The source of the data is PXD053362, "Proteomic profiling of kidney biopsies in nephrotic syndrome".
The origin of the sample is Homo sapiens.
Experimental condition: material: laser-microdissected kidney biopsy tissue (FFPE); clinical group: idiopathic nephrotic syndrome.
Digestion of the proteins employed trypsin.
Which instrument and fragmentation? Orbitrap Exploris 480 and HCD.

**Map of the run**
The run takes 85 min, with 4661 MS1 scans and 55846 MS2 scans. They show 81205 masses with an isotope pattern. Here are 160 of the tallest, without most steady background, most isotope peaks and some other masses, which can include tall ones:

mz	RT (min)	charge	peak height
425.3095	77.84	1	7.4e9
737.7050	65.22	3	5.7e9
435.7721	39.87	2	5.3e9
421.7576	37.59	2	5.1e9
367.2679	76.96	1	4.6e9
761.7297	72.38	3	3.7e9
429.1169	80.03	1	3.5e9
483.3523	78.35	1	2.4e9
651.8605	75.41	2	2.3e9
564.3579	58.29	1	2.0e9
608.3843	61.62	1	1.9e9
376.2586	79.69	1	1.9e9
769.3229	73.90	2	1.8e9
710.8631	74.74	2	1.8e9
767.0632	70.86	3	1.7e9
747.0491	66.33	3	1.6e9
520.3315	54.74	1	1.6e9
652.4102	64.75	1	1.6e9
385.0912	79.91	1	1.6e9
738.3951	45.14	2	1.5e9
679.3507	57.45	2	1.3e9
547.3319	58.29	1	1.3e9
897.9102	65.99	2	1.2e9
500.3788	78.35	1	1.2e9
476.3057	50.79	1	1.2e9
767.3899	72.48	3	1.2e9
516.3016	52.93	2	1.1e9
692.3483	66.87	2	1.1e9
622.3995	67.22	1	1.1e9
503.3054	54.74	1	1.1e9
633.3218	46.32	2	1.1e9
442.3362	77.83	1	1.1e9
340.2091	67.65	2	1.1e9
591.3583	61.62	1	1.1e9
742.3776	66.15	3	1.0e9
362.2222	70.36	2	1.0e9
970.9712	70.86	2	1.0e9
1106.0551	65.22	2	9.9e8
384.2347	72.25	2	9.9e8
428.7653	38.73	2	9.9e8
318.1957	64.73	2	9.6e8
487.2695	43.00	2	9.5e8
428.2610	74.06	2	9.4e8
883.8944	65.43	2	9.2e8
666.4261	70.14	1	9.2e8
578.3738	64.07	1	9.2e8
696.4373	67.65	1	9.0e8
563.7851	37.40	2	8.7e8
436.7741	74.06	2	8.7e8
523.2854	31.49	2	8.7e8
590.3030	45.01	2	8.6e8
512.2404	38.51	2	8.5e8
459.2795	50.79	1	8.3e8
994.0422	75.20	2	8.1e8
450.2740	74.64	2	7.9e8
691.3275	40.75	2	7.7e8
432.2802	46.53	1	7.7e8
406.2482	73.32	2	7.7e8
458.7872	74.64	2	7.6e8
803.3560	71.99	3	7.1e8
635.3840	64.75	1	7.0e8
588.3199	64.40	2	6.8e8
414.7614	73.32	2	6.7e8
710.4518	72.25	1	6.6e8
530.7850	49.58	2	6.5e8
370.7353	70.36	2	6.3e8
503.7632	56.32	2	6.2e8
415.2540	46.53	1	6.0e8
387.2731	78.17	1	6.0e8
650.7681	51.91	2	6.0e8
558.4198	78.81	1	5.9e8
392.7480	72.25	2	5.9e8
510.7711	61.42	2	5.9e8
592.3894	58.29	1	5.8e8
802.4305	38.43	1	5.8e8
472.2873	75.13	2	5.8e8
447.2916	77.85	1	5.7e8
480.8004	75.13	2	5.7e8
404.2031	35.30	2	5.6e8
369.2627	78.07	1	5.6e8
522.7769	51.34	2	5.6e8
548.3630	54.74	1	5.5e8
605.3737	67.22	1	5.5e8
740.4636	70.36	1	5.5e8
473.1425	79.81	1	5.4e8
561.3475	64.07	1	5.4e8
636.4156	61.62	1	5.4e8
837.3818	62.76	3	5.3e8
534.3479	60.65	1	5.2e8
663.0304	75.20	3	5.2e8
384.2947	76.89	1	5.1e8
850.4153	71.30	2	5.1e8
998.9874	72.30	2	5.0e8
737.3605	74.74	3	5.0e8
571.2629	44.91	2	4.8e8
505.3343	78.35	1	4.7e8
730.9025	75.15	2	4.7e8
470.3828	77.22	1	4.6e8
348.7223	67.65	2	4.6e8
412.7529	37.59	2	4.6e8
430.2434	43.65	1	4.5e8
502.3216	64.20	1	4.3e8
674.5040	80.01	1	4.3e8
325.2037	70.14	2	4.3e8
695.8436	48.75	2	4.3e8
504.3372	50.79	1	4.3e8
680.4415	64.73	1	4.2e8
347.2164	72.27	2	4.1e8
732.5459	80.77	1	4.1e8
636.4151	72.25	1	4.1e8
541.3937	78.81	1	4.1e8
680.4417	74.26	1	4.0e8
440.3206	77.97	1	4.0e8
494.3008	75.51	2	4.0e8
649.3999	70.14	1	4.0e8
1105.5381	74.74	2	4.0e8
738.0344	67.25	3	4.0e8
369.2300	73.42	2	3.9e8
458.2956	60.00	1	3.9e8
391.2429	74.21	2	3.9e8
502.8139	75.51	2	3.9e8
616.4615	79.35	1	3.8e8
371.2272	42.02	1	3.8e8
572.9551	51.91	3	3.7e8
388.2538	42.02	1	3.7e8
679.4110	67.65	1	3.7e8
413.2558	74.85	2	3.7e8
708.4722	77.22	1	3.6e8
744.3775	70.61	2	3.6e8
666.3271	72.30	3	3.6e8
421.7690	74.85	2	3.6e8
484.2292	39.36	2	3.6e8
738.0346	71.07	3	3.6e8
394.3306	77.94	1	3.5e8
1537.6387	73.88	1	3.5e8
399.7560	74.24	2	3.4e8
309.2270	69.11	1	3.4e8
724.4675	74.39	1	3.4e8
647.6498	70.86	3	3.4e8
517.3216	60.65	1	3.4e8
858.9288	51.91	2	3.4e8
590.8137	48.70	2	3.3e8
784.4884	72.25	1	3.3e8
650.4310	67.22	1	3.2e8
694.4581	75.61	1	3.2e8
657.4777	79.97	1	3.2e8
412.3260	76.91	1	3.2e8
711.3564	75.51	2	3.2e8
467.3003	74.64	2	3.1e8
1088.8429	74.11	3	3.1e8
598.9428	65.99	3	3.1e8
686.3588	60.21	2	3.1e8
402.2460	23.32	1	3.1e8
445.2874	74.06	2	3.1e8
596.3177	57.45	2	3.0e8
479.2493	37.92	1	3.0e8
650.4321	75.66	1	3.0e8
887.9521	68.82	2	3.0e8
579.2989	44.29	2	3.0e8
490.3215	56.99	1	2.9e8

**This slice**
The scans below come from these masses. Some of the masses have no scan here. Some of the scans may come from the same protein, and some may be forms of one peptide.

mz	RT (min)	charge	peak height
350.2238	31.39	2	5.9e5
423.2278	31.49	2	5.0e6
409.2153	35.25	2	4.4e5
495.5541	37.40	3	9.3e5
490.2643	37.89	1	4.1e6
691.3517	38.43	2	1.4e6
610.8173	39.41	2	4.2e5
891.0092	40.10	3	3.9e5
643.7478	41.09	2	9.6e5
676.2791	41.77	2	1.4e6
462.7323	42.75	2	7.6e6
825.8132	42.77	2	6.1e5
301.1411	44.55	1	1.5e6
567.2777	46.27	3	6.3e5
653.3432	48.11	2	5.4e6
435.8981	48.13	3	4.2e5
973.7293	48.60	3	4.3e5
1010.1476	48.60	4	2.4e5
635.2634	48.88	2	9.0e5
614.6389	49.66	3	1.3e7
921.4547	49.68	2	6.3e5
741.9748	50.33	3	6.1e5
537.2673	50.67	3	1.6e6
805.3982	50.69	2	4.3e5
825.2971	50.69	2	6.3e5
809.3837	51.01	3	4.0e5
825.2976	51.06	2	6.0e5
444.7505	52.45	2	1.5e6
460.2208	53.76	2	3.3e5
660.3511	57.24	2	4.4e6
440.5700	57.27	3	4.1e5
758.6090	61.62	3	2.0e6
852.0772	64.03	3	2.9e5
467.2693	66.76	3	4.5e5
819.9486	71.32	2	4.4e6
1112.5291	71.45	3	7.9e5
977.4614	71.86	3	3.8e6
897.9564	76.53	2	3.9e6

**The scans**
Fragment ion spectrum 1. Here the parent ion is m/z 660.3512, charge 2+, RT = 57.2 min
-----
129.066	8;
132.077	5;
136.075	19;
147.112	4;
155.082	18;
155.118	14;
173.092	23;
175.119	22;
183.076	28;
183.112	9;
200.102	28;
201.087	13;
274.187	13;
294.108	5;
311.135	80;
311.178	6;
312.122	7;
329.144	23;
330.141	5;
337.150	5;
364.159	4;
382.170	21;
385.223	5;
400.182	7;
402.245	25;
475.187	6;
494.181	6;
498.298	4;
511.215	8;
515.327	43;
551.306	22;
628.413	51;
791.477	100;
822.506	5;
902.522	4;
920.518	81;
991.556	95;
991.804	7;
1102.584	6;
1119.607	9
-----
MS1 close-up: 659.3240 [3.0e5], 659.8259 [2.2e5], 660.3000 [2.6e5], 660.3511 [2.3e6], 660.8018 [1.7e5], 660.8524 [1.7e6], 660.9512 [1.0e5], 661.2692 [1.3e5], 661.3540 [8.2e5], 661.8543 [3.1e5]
Ion assignments:
ion	m/z
imm. Y	136.075
a2	173.092
y1	175.119
b2-H2O	183.076
AQ internal	200.102
b2	201.087
y2	274.187
b3-H2O	311.135
b3-NH3	312.122
b3	329.144
b4-H2O	382.170
y3-NH3	385.223
b4	400.182
y3	402.245
y4-NH3	498.298
b5-H2O	511.215
y4	515.327
y9-H2O^2	551.306
y5	628.413
y6	791.477
y7	920.518
y8	991.556
y9-NH3	1102.584
y9	1119.607
Proposed peptide: EAQAEYLLQVR (near certain)
From: Cadherin-16 (CDH16, O75309)

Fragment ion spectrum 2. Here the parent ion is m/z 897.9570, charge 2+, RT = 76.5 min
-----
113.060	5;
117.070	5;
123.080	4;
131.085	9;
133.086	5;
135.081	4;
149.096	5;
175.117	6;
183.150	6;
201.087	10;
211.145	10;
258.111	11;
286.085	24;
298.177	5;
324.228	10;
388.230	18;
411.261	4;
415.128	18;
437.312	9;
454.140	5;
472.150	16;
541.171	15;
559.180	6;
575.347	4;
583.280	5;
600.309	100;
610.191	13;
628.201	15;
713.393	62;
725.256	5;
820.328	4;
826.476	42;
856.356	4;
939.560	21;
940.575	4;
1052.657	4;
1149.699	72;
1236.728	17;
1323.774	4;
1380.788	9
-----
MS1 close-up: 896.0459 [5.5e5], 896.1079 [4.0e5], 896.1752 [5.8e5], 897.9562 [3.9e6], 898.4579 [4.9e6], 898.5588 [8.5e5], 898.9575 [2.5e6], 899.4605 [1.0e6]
Ion assignments:
ion	m/z
y1	175.117
PL-CO internal	183.150
AE internal	201.087
PL internal	211.145
b3	286.085
SPL internal	298.177
PLL internal	324.228
y3	388.230
SPLL internal	411.261
b4	415.128
PLLL internal	437.312
b5-H2O	454.140
b5	472.150
b6-H2O	541.171
b6	559.180
y10^2	575.347
y5-NH3	583.280
y5	600.309
b7-H2O	628.201
y6	713.393
b8-H2O	725.256
y7	826.476
b9	856.356
y8	939.560
y10	1149.699
y11	1236.728
y12	1323.774
y13	1380.788
Proposed peptide: C[+39.9949]AAEGSSPLLLLPDNVR (likely)
From: Low-density lipoprotein receptor-related protein 2 (LRP2, P98164), if the peptide is right

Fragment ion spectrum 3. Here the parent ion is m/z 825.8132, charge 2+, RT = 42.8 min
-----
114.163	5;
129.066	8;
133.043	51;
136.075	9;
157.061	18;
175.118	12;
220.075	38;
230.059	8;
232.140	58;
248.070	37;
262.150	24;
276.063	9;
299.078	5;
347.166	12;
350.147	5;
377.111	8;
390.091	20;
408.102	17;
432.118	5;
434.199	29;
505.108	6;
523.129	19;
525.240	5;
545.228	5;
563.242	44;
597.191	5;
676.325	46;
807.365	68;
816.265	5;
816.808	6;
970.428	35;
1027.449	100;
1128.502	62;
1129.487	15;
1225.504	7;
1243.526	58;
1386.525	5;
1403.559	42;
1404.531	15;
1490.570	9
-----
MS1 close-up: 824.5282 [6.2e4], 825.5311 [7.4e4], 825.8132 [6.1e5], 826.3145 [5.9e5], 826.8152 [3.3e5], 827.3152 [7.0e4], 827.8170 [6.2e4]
Ion assignments:
ion	m/z
a1	133.043
imm. Y	136.075
y1	175.118
a2	220.075
b2-H2O	230.059
y2	232.140
b2	248.070
C[+57.0215]D internal	276.063
y3	347.166
C[+57.0215]DT internal	377.111
b3-H2O	390.091
b3	408.102
y4	434.199
b4	523.129
y5-H2O	545.228
y5	563.242
y6	676.325
y7	807.365
parent-H2O^2	816.808
y8	970.428
y9	1027.449
y10	1128.502
y11-H2O	1225.504
y11	1243.526
y12-NH3	1386.525
y12	1403.559
Proposed peptide: C[+57.0215]SC[+57.0215]DTGYMLESDGR (near certain)
From: Low-density lipoprotein receptor-related protein 2 (LRP2, P98164)

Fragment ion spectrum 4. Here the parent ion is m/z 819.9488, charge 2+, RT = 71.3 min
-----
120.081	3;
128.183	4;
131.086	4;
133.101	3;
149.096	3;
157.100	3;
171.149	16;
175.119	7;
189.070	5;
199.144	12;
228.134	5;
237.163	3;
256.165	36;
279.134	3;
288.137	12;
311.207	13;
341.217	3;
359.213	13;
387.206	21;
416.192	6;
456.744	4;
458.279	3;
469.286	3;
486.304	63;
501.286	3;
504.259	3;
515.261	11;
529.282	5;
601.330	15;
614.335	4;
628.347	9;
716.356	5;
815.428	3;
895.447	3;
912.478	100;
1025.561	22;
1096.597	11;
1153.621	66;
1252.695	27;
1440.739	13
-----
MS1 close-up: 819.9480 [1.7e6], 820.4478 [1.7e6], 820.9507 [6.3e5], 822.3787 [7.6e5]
Ion assignments:
ion	m/z
a2	171.149
y1	175.119
GM internal	189.070
b2	199.144
VGA internal	228.134
b3	256.165
VGM internal	288.137
VGAL internal	341.217
a4	359.213
b4	387.206
y8^2	456.744
y4	486.304
y5	601.330
b7	614.335
y6	716.356
y7	815.428
y8-NH3	895.447
y8	912.478
y9	1025.561
y10	1096.597
y11	1153.621
y12	1252.695
y14	1440.739
Proposed peptide: VVGMVGALPVDDPTLR (near certain)
From: N-acetyltransferase 8 (NAT8, Q9UHE5)

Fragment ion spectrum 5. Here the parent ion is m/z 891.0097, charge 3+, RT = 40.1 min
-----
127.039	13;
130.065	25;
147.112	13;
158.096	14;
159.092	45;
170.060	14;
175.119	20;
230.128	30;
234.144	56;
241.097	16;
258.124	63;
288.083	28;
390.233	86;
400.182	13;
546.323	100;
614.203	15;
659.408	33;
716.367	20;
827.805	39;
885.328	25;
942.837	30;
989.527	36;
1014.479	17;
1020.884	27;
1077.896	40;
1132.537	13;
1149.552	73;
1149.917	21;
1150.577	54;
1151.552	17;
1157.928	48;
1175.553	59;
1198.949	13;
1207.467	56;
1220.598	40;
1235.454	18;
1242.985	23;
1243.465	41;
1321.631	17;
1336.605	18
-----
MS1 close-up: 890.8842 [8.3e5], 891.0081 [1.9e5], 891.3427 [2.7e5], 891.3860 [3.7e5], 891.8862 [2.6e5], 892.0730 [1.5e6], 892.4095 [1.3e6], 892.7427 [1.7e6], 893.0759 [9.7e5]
Ion assignments:
ion	m/z
imm. W	159.092
y1	175.119
a2	230.128
b2	258.124
y13^2	827.805
y14^2	885.328
y15^2	942.837
y17^2	1020.884
y18^2	1077.896
y19^2	1157.928
y20-NH3^2	1198.949
y20^2	1207.467
y21^2	1242.985
Proposed peptide: WAVC[+57.0215]NGVDDC[+57.0215]RDNSDEQGC[+57.0215]EER (very likely)
From: Low-density lipoprotein receptor-related protein 2 (LRP2, P98164)

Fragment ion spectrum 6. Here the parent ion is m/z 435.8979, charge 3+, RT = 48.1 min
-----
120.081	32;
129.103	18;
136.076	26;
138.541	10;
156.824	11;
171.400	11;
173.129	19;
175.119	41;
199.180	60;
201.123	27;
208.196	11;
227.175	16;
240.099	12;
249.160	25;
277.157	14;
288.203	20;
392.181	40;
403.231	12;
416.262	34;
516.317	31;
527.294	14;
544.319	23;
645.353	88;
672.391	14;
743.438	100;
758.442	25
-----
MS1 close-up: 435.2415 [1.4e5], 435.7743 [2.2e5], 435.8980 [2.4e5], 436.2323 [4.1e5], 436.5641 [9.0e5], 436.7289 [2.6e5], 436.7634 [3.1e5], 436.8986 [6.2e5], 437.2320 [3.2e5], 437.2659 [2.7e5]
Ion assignments:
ion	m/z
imm. Y	136.076
y1	175.119
a2	249.160
b2	277.157
y2	288.203
b3	392.181
y3	416.262
y4-NH3	527.294
y4	544.319
y5	672.391
Proposed peptide: LYDIEQQQIR (near certain)
From: Lambda-crystallin homolog (CRYL1, Q9Y2S2)

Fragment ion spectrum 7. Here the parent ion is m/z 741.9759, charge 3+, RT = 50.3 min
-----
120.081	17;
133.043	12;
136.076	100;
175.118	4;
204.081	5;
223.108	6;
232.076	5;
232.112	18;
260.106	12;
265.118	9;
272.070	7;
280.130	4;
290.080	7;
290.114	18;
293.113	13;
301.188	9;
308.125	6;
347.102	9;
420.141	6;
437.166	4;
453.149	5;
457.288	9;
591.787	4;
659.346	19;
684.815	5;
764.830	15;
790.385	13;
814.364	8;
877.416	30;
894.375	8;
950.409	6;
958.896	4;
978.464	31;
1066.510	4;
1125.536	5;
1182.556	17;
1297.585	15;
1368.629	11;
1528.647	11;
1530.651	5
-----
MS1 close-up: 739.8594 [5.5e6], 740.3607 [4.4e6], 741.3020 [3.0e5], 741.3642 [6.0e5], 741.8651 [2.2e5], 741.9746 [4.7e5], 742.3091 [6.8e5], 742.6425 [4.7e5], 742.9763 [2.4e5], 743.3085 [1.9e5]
Ion assignments:
ion	m/z
imm. F	120.081
imm. C(cam)	133.043
imm. Y	136.076
C[+57.0215]A-CO internal	204.081
C[+57.0215]A internal	232.076
C[+57.0215]V-CO internal	232.112
C[+57.0215]V internal	260.106
YE-CO internal	265.118
EC[+57.0215]-H2O internal	272.070
a3	280.130
EC[+57.0215] internal	290.080
b3-H2O	290.114
YE internal	293.113
y3	301.188
b3	308.125
C[+57.0215]AD internal	347.102
b4	437.166
y4	457.288
y11^2	591.787
y6	659.346
y13^2	684.815
y14^2	764.830
y7	790.385
y15^2	814.364
y8	877.416
y16^2	894.375
y17^2	958.896
y9	978.464
y10	1125.536
y11	1182.556
y12	1297.585
y13	1368.629
y14	1528.647
Proposed peptide: GSYEC[+57.0215]VC[+57.0215]ADGFTSMSDRPGK (near certain)
From: Low-density lipoprotein receptor-related protein 2 (LRP2, P98164)

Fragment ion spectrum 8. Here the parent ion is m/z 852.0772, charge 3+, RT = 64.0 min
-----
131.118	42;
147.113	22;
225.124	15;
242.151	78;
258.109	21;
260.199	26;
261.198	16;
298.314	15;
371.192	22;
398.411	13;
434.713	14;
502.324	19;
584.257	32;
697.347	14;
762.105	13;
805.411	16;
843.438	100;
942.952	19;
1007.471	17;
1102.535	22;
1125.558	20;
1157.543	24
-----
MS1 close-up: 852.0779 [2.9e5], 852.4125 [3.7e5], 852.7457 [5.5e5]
Ion assignments:
ion	m/z
y1	147.113
b2-NH3	225.124
b2	242.151
QE internal	258.109
y2	260.199
b3	371.192
y4	502.324
PEDLE internal	584.257
PEDLEL internal	697.347
y13^2	805.411
y7	843.438
y16^2	942.952
y17^2	1007.471
y9	1102.535
Proposed peptide: IQEAVEGAM[+15.9949]HIQEC[+57.0215]VPEDLELK (very likely)
From: Lambda-crystallin homolog (CRYL1, Q9Y2S2)

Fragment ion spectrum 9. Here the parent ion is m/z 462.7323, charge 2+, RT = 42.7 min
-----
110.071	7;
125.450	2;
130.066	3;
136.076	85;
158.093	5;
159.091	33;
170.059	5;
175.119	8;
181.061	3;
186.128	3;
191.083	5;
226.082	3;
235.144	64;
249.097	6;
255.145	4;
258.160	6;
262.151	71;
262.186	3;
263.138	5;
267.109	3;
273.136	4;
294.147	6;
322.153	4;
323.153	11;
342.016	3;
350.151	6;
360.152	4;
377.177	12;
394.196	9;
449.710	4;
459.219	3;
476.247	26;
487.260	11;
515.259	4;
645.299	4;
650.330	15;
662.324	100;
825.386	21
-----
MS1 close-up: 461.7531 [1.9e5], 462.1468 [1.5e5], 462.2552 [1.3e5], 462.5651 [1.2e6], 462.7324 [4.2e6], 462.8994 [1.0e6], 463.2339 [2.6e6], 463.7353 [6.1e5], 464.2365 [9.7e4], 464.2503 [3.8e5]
Ion assignments:
ion	m/z
imm. Y	136.076
y1-NH3	158.093
imm. W	159.091
y1	175.119
a2	235.144
y2	262.151
b2	263.138
YW-CO internal	322.153
y5-NH3^2	323.153
YW internal	350.151
y3-NH3	360.152
y3	377.177
y4-NH3	459.219
y4	476.247
b5-H2O	645.299
y5	662.324
y6	825.386
Proposed peptide: VYWVDSR (near certain)
From: Low-density lipoprotein receptor-related protein 2 (LRP2, P98164)

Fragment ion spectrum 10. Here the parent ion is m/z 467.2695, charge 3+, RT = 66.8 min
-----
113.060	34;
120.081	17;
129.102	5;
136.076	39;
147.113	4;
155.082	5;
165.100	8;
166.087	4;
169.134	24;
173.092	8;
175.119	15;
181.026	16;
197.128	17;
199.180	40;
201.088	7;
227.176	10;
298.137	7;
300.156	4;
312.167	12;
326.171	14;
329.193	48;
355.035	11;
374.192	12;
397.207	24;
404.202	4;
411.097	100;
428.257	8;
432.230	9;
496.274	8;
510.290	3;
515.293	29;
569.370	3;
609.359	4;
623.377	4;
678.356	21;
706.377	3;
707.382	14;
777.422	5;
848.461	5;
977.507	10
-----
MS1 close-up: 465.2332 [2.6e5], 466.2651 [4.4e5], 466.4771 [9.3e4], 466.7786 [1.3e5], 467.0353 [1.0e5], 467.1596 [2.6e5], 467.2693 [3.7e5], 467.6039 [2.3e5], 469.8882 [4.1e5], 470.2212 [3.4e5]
Ion assignments:
ion	m/z
imm. Y	136.076
PG internal	155.082
y3^2	165.100
PV-CO internal	169.134
EA-CO internal	173.092
y1	175.119
PV internal	197.128
a2	199.180
EA internal	201.088
b2	227.176
VEA internal	300.156
y3-NH3	312.167
PVE internal	326.171
y3	329.193
PVEA internal	397.207
y4	428.257
PVEAV internal	496.274
y5	515.293
b6	623.377
y6	678.356
y7	777.422
y8	848.461
y9	977.507
Proposed peptide: LLPVEAVYSVPGR (near certain)
From: Elongation factor Tu, mitochondrial (TUFM, P49411)

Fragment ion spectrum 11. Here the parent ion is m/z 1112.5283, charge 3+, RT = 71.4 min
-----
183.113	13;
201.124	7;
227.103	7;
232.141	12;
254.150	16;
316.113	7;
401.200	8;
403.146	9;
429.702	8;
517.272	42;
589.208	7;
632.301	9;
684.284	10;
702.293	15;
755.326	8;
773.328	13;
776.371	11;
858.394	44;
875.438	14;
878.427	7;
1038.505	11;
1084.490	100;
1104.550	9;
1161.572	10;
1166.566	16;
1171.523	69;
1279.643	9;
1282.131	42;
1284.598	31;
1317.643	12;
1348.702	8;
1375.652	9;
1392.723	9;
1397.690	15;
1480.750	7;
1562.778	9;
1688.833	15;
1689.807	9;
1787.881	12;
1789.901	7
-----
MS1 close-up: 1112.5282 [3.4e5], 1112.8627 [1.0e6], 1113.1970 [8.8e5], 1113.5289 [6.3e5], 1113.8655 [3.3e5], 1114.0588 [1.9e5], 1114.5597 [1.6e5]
Ion assignments:
ion	m/z
b2-H2O	183.113
b2	201.124
PE internal	227.103
y2	232.141
b3-H2O	254.150
AED internal	316.113
b4	401.200
SAED internal	403.146
y8^2	429.702
y5	517.272
y6	632.301
b7-H2O	684.284
b7	702.293
b8-H2O	755.326
b8	773.328
y8	858.394
y10	1084.490
y21^2	1161.572
b23-NH3^2	1166.566
y11	1171.523
y24^2	1282.131
y12	1284.598
y25^2	1317.643
y13	1397.690
y16	1787.881
Proposed peptide: LSAEDADAPGSPNSHVVYQLLSPEPEDGVEGR (very likely)
From: Cadherin-16 (CDH16, O75309)

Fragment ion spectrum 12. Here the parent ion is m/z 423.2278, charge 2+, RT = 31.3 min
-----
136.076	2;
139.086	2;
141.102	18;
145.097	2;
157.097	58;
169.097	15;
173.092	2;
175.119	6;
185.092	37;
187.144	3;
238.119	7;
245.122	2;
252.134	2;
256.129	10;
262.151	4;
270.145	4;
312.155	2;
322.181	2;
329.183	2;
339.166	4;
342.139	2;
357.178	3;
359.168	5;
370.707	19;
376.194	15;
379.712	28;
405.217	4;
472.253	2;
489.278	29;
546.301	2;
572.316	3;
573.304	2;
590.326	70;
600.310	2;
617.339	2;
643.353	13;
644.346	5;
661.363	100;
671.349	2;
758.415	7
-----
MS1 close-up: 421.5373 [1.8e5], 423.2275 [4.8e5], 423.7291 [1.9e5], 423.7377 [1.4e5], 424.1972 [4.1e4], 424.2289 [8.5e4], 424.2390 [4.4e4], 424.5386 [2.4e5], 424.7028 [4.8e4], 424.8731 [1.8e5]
Ion assignments:
ion	m/z
a2	157.097
y1	175.119
b2	185.092
y2-NH3	245.122
y2	262.151
y6-H2O^2	322.181
y7-H2O^2	370.707
y7^2	379.712
y6-H2O	643.353
y6	661.363
y7	758.415
Proposed peptide: SPSKSPSR (toss-up); SPETKQR (toss-up)
Different peptides fit this precursor.
From: Isoform 3 of Obscurin (OBSCN, Q5VST9-3), if the peptide is right

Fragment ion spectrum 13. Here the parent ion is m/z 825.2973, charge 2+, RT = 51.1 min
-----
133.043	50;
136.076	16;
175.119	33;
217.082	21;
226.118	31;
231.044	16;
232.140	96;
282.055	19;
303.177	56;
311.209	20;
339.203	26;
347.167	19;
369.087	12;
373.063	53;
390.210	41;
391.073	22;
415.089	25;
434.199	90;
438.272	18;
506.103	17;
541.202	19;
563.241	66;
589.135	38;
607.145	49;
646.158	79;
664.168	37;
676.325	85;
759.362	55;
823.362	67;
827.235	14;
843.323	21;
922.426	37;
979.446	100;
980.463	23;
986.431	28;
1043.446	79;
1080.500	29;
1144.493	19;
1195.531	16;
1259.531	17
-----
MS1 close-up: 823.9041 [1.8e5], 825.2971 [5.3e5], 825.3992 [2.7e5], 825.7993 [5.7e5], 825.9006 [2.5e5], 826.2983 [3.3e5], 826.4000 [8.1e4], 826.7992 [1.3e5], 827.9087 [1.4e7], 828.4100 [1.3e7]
Compared with scan 3, the neutral mass is about 1.03 Da lighter. Shared peaks include scan 3's y1, y2, y3, y4, y5 and y6.
Ion assignments:
ion	m/z
imm. C(cam)	133.043
imm. Y	136.076
y1	175.119
DT internal	217.082
b2	231.044
y2	232.140
y3	347.167
b3-H2O	373.063
b3	391.073
y4	434.199
b4	506.103
y5	563.241
b5-H2O	589.135
b5	607.145
b6-H2O	646.158
b6	664.168
y6	676.325
y7-CH4SO	759.362
y7	823.362
b7	827.235
y8-CH4SO	922.426
y9-CH4SO	979.446
y8	986.431
y9	1043.446
y10-CH4SO	1080.500
y10	1144.493
y11	1259.531
Proposed peptide: C[+39.9949]SC[+57.0215]DTGYM[+15.9949]LESDGR (likely)
From: Low-density lipoprotein receptor-related protein 2 (LRP2, P98164), if the peptide is right

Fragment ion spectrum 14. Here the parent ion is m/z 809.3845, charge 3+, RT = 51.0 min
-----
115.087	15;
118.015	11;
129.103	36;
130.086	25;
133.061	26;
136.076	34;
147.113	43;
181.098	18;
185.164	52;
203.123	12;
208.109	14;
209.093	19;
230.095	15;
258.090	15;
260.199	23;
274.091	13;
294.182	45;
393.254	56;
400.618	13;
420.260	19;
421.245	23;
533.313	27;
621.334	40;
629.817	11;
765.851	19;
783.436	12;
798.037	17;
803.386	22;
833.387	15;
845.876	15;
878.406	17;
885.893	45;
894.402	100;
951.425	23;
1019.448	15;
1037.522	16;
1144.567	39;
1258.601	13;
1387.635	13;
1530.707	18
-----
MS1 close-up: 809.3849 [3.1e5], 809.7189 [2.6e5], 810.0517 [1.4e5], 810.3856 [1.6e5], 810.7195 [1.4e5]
Ion assignments:
ion	m/z
y1-H2O	129.103
y1-NH3	130.086
y1	147.113
b2-H2O	208.109
b2-NH3	209.093
PC[+57.0215]-CO internal	230.095
PC[+57.0215] internal	258.090
y2	260.199
b4-H2O	420.260
b4-NH3	421.245
y4	533.313
b6-H2O	621.334
y11^2	629.817
y14^2	765.851
parent-H2O^3	803.386
y15^2	845.876
b8-H2O	878.406
y16-NH3^2	885.893
y16^2	894.402
y17^2	951.425
y10	1144.567
y11	1258.601
y14	1530.707
Proposed peptide: QPIVSNPC[+57.0215]GTNNGGC[+57.0215]SHLC[+57.0215]LIK (very likely)
From: Low-density lipoprotein receptor-related protein 2 (LRP2, P98164)

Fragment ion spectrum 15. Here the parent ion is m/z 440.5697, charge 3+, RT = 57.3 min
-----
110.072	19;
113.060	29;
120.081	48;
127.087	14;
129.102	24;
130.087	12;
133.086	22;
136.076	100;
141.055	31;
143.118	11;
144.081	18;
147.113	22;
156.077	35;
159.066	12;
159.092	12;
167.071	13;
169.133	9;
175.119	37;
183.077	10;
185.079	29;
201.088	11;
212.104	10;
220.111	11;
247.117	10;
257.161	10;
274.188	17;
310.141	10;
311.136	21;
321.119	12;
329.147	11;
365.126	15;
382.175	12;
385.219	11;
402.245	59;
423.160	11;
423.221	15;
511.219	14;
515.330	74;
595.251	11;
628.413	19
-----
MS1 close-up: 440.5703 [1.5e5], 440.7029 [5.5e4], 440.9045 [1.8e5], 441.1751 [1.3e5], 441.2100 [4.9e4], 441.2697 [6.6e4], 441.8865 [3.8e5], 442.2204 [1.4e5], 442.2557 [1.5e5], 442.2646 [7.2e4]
Same neutral mass as scan 1, in a different charge state and at about the same time. The peaks in common include that scan's b2, b3, y1, y2, y3, y4 and y5.
Ion assignments:
ion	m/z
imm. Y	136.076
y1	175.119
b2-H2O	183.077
b2	201.088
y2-NH3	257.161
y2	274.188
b3-H2O	311.136
b3	329.147
b4-H2O	382.175
y3-NH3	385.219
y3	402.245
b5-H2O	511.219
y4	515.330
y5	628.413
Proposed peptide: EAQAEYLLQVR (near certain)
From: Cadherin-16 (CDH16, O75309)

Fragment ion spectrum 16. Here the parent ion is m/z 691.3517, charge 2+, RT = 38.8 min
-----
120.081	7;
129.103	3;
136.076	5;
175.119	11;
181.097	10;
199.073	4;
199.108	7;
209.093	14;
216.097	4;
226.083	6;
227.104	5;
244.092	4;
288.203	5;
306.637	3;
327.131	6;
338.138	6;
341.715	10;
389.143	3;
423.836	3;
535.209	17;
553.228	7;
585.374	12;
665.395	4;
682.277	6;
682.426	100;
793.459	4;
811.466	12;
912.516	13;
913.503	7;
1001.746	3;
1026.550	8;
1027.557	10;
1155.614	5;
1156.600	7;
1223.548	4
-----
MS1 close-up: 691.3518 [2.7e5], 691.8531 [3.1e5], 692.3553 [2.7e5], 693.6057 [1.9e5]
Ion assignments:
ion	m/z
y1	175.119
a2	199.108
b2-H2O	209.093
NT internal	216.097
EN-H2O internal	226.083
b2	227.104
EN internal	244.092
y2	288.203
b3-H2O	338.138
y6^2	341.715
b5-H2O	553.228
y5	585.374
y6-NH3	665.395
b6-H2O	682.277
y6	682.426
y7-H2O	793.459
y7	811.466
y8	912.516
y9	1026.550
y9 M+1	1027.557
y10	1155.614
Proposed peptide: EPENTEPPTVIR (near certain)
From: Low-density lipoprotein receptor-related protein 2 (LRP2, P98164)

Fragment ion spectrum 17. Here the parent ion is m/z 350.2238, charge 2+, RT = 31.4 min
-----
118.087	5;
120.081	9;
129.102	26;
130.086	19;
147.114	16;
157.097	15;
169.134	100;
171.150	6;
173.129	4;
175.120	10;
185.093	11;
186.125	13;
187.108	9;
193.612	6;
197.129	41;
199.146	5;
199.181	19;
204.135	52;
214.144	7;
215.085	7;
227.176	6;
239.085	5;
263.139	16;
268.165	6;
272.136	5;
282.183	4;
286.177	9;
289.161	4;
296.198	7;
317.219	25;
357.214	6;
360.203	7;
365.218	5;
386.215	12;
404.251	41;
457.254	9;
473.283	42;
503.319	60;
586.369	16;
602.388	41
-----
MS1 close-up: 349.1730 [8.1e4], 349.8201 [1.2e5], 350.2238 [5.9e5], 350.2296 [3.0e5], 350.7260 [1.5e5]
Ion assignments:
ion	m/z
y1-H2O	129.102
y1-NH3	130.086
y1	147.114
a2	169.134
VV-CO internal	171.150
y2-H2O	186.125
y2-NH3	187.108
b2	197.129
VV internal	199.146
y2	204.135
VVS-H2O internal	268.165
VVS internal	286.177
b3	296.198
y3	317.219
VSLG internal	357.214
b4-H2O	365.218
y4	404.251
y5	503.319
y6	602.388
Proposed peptide: PVVSLGK (near certain)
From: Enoyl-CoA hydratase domain-containing protein 3, mitochondrial (ECHDC3, Q96DC8)

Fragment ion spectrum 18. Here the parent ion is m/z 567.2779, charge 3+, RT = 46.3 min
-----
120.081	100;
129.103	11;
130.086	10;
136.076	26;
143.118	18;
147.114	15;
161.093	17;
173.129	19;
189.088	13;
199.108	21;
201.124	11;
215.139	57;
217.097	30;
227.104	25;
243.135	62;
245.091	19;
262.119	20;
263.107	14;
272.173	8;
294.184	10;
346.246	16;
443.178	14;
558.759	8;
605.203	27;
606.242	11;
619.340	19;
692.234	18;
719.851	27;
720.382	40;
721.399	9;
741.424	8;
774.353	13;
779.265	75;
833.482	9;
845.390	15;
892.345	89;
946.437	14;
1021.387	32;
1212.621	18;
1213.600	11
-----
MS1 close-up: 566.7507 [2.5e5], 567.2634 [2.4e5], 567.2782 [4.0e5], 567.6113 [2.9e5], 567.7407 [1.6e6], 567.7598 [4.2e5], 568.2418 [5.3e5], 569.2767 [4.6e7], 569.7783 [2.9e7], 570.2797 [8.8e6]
Ion assignments:
ion	m/z
imm. F	120.081
y1-H2O	129.103
y1-NH3	130.086
imm. Y	136.076
y1	147.114
b2-NH3	245.091
b2	262.119
y3	346.246
PETD internal	443.178
PETDY internal	606.242
y6	619.340
y13^2	719.851
y7	720.382
y8	833.482
y11	1212.621
Proposed peptide: FNPETDYLTGTDGK[+14.0157]K (very likely)
From: Aconitate hydratase, mitochondrial (ACO2, Q99798)

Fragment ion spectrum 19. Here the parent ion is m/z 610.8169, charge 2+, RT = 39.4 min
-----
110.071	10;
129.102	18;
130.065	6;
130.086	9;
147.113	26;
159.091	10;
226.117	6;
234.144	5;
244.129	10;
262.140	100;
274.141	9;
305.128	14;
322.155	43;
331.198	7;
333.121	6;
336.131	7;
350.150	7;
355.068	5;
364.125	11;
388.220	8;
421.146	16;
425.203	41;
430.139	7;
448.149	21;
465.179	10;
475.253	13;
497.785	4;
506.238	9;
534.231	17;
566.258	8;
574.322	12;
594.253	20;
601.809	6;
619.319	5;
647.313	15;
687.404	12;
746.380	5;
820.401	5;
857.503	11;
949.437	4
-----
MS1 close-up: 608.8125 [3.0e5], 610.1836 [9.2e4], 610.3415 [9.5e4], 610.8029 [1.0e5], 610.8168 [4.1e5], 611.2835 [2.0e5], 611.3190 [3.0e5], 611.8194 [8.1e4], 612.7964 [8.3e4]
Ion assignments:
ion	m/z
imm. H	110.071
y1-H2O	129.102
y1-NH3	130.086
y1	147.113
VSG-H2O internal	226.117
y2	234.144
VSG internal	244.129
y3	331.198
a3	336.131
b3	364.125
y4	388.220
b4	421.146
y5	475.253
y10^2	497.785
a5	506.238
b5	534.231
y6	574.322
parent-H2O^2	601.809
a6	619.319
b6	647.313
y7	687.404
b7	746.380
y9	857.503
Proposed peptide: [-17.0265]-QDHGLIVSGPSK (near certain)
From: Cadherin-16 (CDH16, O75309)

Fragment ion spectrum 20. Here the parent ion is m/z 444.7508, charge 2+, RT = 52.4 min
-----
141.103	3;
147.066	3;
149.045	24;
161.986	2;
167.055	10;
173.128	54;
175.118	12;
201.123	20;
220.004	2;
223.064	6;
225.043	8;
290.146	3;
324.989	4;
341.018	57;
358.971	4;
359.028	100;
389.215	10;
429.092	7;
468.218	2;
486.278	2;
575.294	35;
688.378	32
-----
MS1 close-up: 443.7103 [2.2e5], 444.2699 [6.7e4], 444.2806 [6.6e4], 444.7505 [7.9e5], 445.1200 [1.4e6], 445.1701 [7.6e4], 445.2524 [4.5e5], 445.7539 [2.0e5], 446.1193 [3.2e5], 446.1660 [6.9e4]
Ion assignments:
ion	m/z
a2	173.128
y1	175.118
b2	201.123
y2	290.146
y3	389.215
y4	575.294
y5	688.378
Proposed peptide: SIIWVDR (near certain)
From: Low-density lipoprotein receptor-related protein 2 (LRP2, P98164)

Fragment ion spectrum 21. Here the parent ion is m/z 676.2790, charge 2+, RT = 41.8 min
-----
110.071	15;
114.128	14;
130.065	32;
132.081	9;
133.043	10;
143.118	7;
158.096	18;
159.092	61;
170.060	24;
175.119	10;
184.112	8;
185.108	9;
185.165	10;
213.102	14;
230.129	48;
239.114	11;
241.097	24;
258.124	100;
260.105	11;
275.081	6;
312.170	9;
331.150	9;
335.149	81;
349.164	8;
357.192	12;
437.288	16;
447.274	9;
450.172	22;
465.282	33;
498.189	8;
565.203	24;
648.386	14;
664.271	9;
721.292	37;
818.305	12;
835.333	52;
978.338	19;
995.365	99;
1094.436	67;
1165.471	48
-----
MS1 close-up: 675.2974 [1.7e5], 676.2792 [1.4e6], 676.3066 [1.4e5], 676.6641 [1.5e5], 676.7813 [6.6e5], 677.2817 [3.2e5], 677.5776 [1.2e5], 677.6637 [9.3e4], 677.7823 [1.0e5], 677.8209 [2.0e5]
Relative to scan 5, the neutral mass is about 1319.46 Da lighter. Shared peaks include scan 5's b2 and y1. Moved by the same mass, divided by the ion's charge: scan 5's y19^2 to 498.189 (y8^2 here).
Ion assignments:
ion	m/z
imm. C(cam)	133.043
imm. W	159.092
y1	175.119
a2	230.129
b2	258.124
VC[+57.0215] internal	260.105
C[+57.0215]N internal	275.081
y2	335.149
b3	357.192
y3	450.172
y8^2	498.189
y4	565.203
y5	664.271
y6	721.292
y7-NH3	818.305
y7	835.333
y8-NH3	978.338
y8	995.365
y9	1094.436
y10	1165.471
Proposed peptide: WAVC[+57.0215]NGVDDC[+57.0215]R (near certain)
From: Low-density lipoprotein receptor-related protein 2 (LRP2, P98164)

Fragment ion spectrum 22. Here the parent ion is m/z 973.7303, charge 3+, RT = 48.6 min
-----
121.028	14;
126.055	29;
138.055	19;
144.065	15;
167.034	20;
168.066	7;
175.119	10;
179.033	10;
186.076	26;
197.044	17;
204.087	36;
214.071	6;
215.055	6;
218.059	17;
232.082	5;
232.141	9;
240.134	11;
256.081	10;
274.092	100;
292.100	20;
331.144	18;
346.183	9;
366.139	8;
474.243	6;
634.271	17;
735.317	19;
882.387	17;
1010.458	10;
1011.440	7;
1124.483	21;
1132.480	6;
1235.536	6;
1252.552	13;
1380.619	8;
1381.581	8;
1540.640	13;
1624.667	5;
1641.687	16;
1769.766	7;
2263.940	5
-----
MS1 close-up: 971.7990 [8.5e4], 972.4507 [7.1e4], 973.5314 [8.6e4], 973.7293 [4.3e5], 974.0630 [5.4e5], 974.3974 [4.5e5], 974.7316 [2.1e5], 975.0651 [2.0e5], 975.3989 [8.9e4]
Ion assignments: no ion series assigned
Proposed peptide: no reliable match

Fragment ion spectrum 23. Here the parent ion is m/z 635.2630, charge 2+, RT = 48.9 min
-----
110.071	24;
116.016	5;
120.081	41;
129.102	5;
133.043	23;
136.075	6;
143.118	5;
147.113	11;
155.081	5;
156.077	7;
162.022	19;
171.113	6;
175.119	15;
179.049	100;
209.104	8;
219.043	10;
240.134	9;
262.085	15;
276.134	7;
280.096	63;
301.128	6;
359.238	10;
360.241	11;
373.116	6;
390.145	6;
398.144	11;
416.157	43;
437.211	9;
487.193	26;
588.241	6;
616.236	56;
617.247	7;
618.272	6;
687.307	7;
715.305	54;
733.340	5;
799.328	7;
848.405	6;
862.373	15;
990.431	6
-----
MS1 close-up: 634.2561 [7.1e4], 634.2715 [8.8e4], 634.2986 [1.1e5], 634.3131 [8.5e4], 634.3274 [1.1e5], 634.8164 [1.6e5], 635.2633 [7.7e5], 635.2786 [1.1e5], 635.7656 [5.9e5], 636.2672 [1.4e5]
Ion assignments:
ion	m/z
imm. H	110.071
imm. F	120.081
imm. C(cam)	133.043
imm. Y	136.075
y1	179.049
HA internal	209.104
y2-H2O	262.085
FQ internal	276.134
y2	280.096
YH internal	301.128
y3-H2O	390.145
b3-H2O	398.144
b3	416.157
HAEV internal	437.211
b4	487.193
a5	588.241
b5	616.236
a6	687.307
b6	715.305
b7	862.373
b8	990.431
Proposed peptide: DYHAEVFQTC[+57.0215] (near certain)
From: Enoyl-CoA hydratase domain-containing protein 3, mitochondrial (ECHDC3, Q96DC8)

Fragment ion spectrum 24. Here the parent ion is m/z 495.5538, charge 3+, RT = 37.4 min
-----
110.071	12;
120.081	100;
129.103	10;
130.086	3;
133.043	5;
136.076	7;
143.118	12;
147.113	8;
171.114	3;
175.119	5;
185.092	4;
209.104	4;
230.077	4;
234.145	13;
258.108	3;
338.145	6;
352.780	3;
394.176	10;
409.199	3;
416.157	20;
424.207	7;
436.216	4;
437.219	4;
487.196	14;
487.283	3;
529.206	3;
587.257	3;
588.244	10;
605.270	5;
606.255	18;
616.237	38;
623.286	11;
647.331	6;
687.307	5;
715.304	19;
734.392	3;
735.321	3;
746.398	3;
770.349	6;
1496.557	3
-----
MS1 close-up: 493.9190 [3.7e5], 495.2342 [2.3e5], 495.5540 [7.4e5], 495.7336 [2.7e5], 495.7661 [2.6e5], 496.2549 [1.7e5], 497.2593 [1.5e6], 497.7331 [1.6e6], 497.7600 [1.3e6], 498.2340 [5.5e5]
Against scan 23, this peptide measures about 215.13 Da heavier. Recurring here: that scan's b3, b4, b5 and b6. Moved by the same mass: scan 23's y1 to 394.176 (y3 here).
Ion assignments:
ion	m/z
imm. H	110.071
imm. F	120.081
y1-H2O	129.103
y1-NH3	130.086
imm. C(cam)	133.043
imm. Y	136.076
y1	147.113
HA internal	209.104
y2	234.145
HAE internal	338.145
y3	394.176
b3	416.157
b4	487.196
a5	588.244
y5-H2O	605.270
y5-NH3	606.255
b5	616.237
y5	623.286
a6	687.307
b6	715.304
y6	770.349
Proposed peptide: DYHAEVFQTC[+57.0215]SK (near certain)
From: Enoyl-CoA hydratase domain-containing protein 3, mitochondrial (ECHDC3, Q96DC8)

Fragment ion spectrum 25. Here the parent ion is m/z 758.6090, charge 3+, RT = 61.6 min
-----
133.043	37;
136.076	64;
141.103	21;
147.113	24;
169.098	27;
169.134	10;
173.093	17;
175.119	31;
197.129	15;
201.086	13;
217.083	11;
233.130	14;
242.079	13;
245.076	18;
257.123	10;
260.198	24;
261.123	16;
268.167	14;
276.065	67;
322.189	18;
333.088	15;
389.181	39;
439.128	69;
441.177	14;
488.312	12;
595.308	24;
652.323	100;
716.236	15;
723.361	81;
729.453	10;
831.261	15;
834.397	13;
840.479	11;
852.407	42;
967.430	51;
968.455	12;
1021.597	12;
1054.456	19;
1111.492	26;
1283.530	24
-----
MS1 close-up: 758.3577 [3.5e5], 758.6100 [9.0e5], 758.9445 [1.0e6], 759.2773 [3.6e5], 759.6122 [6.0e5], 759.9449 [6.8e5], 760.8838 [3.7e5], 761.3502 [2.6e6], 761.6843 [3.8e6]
Ion assignments:
ion	m/z
a1	133.043
imm. Y	136.076
EA-CO internal	173.093
y1	175.119
EA internal	201.086
DE-CO internal	217.083
DE internal	245.076
b2	276.065
y2	322.189
DC[+57.0215]G internal	333.088
b3	439.128
YYN internal	441.177
y4	595.308
y5	652.323
b5	716.236
y6	723.361
b6	831.261
y7-H2O	834.397
y7	852.407
y8	967.430
y9	1054.456
y10	1111.492
y12	1283.530
Proposed peptide: C[+57.0215]DYYNDC[+57.0215]GDGSDEAGC[+57.0215]LFR (near certain)
From: Low-density lipoprotein receptor-related protein 2 (LRP2, P98164)

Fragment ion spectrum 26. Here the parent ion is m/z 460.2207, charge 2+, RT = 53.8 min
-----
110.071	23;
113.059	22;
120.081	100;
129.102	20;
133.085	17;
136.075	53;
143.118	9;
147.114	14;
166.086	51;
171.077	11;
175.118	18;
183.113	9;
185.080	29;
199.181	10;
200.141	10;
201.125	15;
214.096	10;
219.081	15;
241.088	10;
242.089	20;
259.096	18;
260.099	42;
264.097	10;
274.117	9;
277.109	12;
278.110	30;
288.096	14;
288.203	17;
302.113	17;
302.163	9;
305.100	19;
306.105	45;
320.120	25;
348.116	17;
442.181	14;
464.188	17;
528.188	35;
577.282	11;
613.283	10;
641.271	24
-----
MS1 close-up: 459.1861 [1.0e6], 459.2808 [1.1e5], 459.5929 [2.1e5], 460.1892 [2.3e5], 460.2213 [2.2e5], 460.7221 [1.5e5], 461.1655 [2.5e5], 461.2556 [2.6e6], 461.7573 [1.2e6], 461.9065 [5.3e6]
Ion assignments:
ion	m/z
imm. H	110.071
imm. F	120.081
y1	166.086
b4-CH4SO	464.188
b4	528.188
b5	641.271
Proposed peptide: M[+15.9949]NEHLLF (very likely)
From: Low-density lipoprotein receptor-related protein 2 (LRP2, P98164)

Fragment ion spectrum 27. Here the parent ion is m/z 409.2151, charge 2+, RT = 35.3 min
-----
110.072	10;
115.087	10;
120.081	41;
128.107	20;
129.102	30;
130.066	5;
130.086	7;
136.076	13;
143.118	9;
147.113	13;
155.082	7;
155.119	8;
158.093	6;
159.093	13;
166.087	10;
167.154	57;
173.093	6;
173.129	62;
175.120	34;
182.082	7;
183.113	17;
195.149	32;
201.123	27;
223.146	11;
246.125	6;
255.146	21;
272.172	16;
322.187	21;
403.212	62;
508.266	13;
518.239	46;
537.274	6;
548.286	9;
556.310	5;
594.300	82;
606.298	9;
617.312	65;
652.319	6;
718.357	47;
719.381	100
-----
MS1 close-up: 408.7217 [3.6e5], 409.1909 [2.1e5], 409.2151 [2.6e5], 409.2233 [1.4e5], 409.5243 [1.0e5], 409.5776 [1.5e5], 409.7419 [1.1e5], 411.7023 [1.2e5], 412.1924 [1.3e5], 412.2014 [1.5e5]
Ion assignments:
ion	m/z
y1-NH3	158.093
a2	173.129
y1	175.120
b2-H2O	183.113
b2	201.123
y2-NH3	255.146
y2	272.172
y3	403.212
y4	518.239
y5	617.312
y6	718.357
Proposed peptide: VTVDMPR (near certain)
From: Low-density lipoprotein receptor-related protein 2 (LRP2, P98164)

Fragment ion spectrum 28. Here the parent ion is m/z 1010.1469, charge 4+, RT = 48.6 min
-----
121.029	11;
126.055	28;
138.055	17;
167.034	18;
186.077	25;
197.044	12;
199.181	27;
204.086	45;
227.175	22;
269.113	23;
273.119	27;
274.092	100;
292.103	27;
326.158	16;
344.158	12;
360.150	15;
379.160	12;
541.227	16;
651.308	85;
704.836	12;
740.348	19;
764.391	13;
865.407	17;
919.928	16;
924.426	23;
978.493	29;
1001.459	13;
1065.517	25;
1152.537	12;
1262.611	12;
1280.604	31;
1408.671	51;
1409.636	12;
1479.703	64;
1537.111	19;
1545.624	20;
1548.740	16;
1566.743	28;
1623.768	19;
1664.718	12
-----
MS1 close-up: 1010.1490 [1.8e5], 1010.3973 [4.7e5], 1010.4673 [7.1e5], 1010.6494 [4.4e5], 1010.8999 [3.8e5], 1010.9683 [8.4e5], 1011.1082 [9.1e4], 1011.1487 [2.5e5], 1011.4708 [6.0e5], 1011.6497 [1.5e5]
Ion assignments: no ion series assigned
Proposed peptide: not identified

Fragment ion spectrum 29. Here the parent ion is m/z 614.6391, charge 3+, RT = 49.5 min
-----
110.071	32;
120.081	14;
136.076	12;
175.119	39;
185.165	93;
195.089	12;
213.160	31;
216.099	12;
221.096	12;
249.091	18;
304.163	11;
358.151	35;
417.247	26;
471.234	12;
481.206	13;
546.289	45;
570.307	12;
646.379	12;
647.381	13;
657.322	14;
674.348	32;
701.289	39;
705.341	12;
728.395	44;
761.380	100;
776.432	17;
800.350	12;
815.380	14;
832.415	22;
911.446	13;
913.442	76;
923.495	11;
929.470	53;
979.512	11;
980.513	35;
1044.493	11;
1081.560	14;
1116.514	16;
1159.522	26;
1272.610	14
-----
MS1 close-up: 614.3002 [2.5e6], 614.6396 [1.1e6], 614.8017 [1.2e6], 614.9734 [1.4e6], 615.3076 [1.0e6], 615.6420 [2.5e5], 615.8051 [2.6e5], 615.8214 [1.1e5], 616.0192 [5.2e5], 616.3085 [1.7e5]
Ion assignments:
ion	m/z
imm. H	110.071
imm. Y	136.076
y1	175.119
a2	185.165
GH internal	195.089
b2	213.160
SQ internal	216.099
y2	304.163
YGH internal	358.151
y3	417.247
YGHL internal	471.234
HLDD internal	481.206
y4	546.289
b5	570.307
y5-NH3	657.322
y5	674.348
y12^2	705.341
y6	761.380
y14^2	815.380
y7	832.415
b8	913.442
y8	929.470
y9	1044.493
y10	1159.522
y11	1272.610
Proposed peptide: IVYGHLDDPASQEIER (near certain)
From: Aconitate hydratase, mitochondrial (ACO2, Q99798)

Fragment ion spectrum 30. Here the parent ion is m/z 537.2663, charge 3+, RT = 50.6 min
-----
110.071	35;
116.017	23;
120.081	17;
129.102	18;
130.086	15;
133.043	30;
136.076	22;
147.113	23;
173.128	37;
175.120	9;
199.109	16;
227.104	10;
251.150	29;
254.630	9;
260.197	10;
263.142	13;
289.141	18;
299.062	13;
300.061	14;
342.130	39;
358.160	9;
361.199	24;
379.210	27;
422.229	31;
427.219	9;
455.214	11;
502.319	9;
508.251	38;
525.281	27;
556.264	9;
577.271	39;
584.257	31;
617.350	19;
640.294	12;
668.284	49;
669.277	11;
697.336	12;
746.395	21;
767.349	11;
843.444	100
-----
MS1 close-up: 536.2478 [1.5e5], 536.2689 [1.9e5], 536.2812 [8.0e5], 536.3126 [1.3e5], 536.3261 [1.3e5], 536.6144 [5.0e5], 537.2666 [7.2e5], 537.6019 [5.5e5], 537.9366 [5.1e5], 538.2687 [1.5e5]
Compared with scan 8, this peptide measures about 944.43 Da lighter. Recurring here: that scan's y1, y2, y4 and y7.
Ion assignments:
ion	m/z
imm. H	110.071
y1-H2O	129.102
y1-NH3	130.086
imm. C(cam)	133.043
y1	147.113
PE-CO internal	199.109
PE internal	227.104
b2	251.150
b4^2	254.630
y2	260.197
PED internal	342.130
EDL internal	358.160
b3-H2O	361.199
b3	379.210
y7^2	422.229
PEDL internal	455.214
y4	502.319
b4	508.251
PEDLE internal	584.257
y5	617.350
b5	668.284
PEDLEL internal	697.336
y6	746.395
b6	767.349
y7	843.444
Proposed peptide: HIQEC[+57.0215]VPEDLELK (near certain)
From: Lambda-crystallin homolog (CRYL1, Q9Y2S2)

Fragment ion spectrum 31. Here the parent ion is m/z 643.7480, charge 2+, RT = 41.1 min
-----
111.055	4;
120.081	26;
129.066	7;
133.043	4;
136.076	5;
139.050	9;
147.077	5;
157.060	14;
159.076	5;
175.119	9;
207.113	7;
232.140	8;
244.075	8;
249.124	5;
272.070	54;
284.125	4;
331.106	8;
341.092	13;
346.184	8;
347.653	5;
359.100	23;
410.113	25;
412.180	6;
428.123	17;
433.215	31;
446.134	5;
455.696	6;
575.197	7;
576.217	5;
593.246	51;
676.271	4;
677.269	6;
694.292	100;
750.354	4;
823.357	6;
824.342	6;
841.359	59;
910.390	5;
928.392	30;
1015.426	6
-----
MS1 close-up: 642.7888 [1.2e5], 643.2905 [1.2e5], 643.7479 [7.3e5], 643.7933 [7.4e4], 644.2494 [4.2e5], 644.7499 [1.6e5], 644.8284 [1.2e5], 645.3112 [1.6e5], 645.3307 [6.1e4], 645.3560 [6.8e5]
Ion assignments:
ion	m/z
imm. F	120.081
GA internal	129.066
imm. C(cam)	133.043
AS internal	159.076
y1	175.119
y2	232.140
a3	244.075
FT internal	249.124
b3	272.070
a4	331.106
b4-H2O	341.092
y3	346.184
y6^2	347.653
b4	359.100
y7-H2O^2	412.180
b5-H2O	428.123
y4	433.215
b5	446.134
y8-H2O^2	455.696
b6-H2O	575.197
y5-NH3	576.217
y5	593.246
y6-NH3	677.269
y6	694.292
y7-H2O	823.357
y7-NH3	824.342
y7	841.359
y8-H2O	910.390
y8	928.392
y9	1015.426
Proposed peptide: C[+39.9949]GASSFTC[+57.0215]SNGR (likely)
From: Low-density lipoprotein receptor-related protein 2 (LRP2, P98164), if the peptide is right

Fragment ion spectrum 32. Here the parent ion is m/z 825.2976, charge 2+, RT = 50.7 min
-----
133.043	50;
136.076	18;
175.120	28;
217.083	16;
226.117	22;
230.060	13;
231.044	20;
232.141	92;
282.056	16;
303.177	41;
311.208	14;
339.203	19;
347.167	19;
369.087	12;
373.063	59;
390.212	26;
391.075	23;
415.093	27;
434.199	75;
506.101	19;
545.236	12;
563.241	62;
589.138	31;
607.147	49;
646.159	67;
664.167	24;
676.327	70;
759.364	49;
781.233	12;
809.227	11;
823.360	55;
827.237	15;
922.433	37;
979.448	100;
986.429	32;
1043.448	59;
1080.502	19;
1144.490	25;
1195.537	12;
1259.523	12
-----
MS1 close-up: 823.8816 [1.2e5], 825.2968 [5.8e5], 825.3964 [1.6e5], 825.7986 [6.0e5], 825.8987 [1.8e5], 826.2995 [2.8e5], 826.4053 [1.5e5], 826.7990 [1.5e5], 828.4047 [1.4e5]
Against scan 3, the neutral mass is about 1.03 Da lighter. The peaks in common include scan 3's y1, y2, y3, y4, y5 and y6.
Ion assignments:
ion	m/z
imm. C(cam)	133.043
imm. Y	136.076
y1	175.120
DT internal	217.083
b2	231.044
y2	232.141
y3	347.167
b3-H2O	373.063
b3	391.075
y4	434.199
b4	506.101
y5-H2O	545.236
y5	563.241
b5-H2O	589.138
b5	607.147
b6-H2O	646.159
b6	664.167
y6	676.327
y7-CH4SO	759.364
b7-H2O	809.227
y7	823.360
b7	827.237
y8-CH4SO	922.433
y9-CH4SO	979.448
y8	986.429
y9	1043.448
y10-CH4SO	1080.502
y10	1144.490
y11	1259.523
Proposed peptide: C[+39.9949]SC[+57.0215]DTGYM[+15.9949]LESDGR (likely)
From: Low-density lipoprotein receptor-related protein 2 (LRP2, P98164), if the peptide is right

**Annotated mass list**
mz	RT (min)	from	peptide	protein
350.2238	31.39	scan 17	PVVSLGK	ECHDC3
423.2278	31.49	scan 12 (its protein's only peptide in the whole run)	SPSKSPSR (only a guess)	OBSCN, if the peptide is right (rests on one peptide)
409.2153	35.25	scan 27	VTVDMPR	LRP2
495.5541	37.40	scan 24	DYHAEVFQTC[+57.0215]SK	ECHDC3
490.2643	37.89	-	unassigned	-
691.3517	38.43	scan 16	EPENTEPPTVIR	LRP2
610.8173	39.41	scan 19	[-17.0265]-QDHGLIVSGPSK	CDH16
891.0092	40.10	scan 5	WAVC[+57.0215]NGVDDC[+57.0215]RDNSDEQGC[+57.0215]EER	LRP2
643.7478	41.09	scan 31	C[+39.9949]GASSFTC[+57.0215]SNGR (uncertain)	LRP2, if the peptide is right
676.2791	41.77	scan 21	WAVC[+57.0215]NGVDDC[+57.0215]R	LRP2
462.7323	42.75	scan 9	VYWVDSR	LRP2
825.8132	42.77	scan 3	C[+57.0215]SC[+57.0215]DTGYMLESDGR	LRP2
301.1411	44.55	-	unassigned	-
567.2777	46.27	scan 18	FNPETDYLTGTDGK[+14.0157]K	ACO2
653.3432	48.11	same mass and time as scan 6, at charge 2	LYDIEQQQIR	CRYL1
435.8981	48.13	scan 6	LYDIEQQQIR	CRYL1
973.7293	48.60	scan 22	unassigned	-
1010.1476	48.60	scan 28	unassigned	-
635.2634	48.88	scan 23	DYHAEVFQTC[+57.0215]	ECHDC3
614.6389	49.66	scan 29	IVYGHLDDPASQEIER	ACO2
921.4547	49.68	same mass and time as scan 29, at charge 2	IVYGHLDDPASQEIER	ACO2
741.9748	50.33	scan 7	GSYEC[+57.0215]VC[+57.0215]ADGFTSMSDRPGK	LRP2
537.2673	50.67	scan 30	HIQEC[+57.0215]VPEDLELK	CRYL1
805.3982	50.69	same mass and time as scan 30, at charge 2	HIQEC[+57.0215]VPEDLELK	CRYL1
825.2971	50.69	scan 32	C[+39.9949]SC[+57.0215]DTGYM[+15.9949]LESDGR (uncertain)	LRP2, if the peptide is right
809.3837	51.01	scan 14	QPIVSNPC[+57.0215]GTNNGGC[+57.0215]SHLC[+57.0215]LIK	LRP2
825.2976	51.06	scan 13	C[+39.9949]SC[+57.0215]DTGYM[+15.9949]LESDGR (uncertain)	LRP2, if the peptide is right
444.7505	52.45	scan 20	SIIWVDR	LRP2
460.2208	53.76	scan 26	M[+15.9949]NEHLLF	LRP2
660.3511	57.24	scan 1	EAQAEYLLQVR	CDH16
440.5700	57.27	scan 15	EAQAEYLLQVR	CDH16
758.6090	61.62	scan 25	C[+57.0215]DYYNDC[+57.0215]GDGSDEAGC[+57.0215]LFR	LRP2
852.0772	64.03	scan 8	IQEAVEGAM[+15.9949]HIQEC[+57.0215]VPEDLELK	CRYL1
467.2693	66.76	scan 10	LLPVEAVYSVPGR	TUFM
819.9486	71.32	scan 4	VVGMVGALPVDDPTLR	NAT8
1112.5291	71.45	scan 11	LSAEDADAPGSPNSHVVYQLLSPEPEDGVEGR	CDH16
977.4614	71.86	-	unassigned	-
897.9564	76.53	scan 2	C[+39.9949]AAEGSSPLLLLPDNVR (uncertain)	LRP2, if the peptide is right

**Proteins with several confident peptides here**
- Scans 1, 11, 15 and 19: 3 peptides of Cadherin-16 (CDH16, O75309). These scans cover residues 297-307, 358-389 and 680-691 of its 829 residues.
- Scans 3, 5, 7, 9, 14, 16, 20, 21, 25, 26 and 27: 11 peptides of Low-density lipoprotein receptor-related protein 2 (LRP2, P98164). These scans cover residues 571-577, 1413-1426, 1563-1569, 2187-2193, 2289-2295, 2306-2317, 2760-2778, 3462-3483, 3696-3717 and 4026-4045 of its 4655 residues. Scans 2, 13, 31 and 32 may belong here too.
- Scans 6, 8 and 30: 3 peptides of Lambda-crystallin homolog (CRYL1, Q9Y2S2). These scans cover residues 34-43 and 81-102 of its 319 residues.
- Scans 17, 23 and 24: 3 peptides of Enoyl-CoA hydratase domain-containing protein 3, mitochondrial (ECHDC3, Q96DC8). These scans cover residues 119-130 and 246-252 of its 303 residues.
- Scans 18 and 29: 2 peptides of Aconitate hydratase, mitochondrial (ACO2, Q99798). These scans cover residues 69-84 and 507-521 of its 780 residues.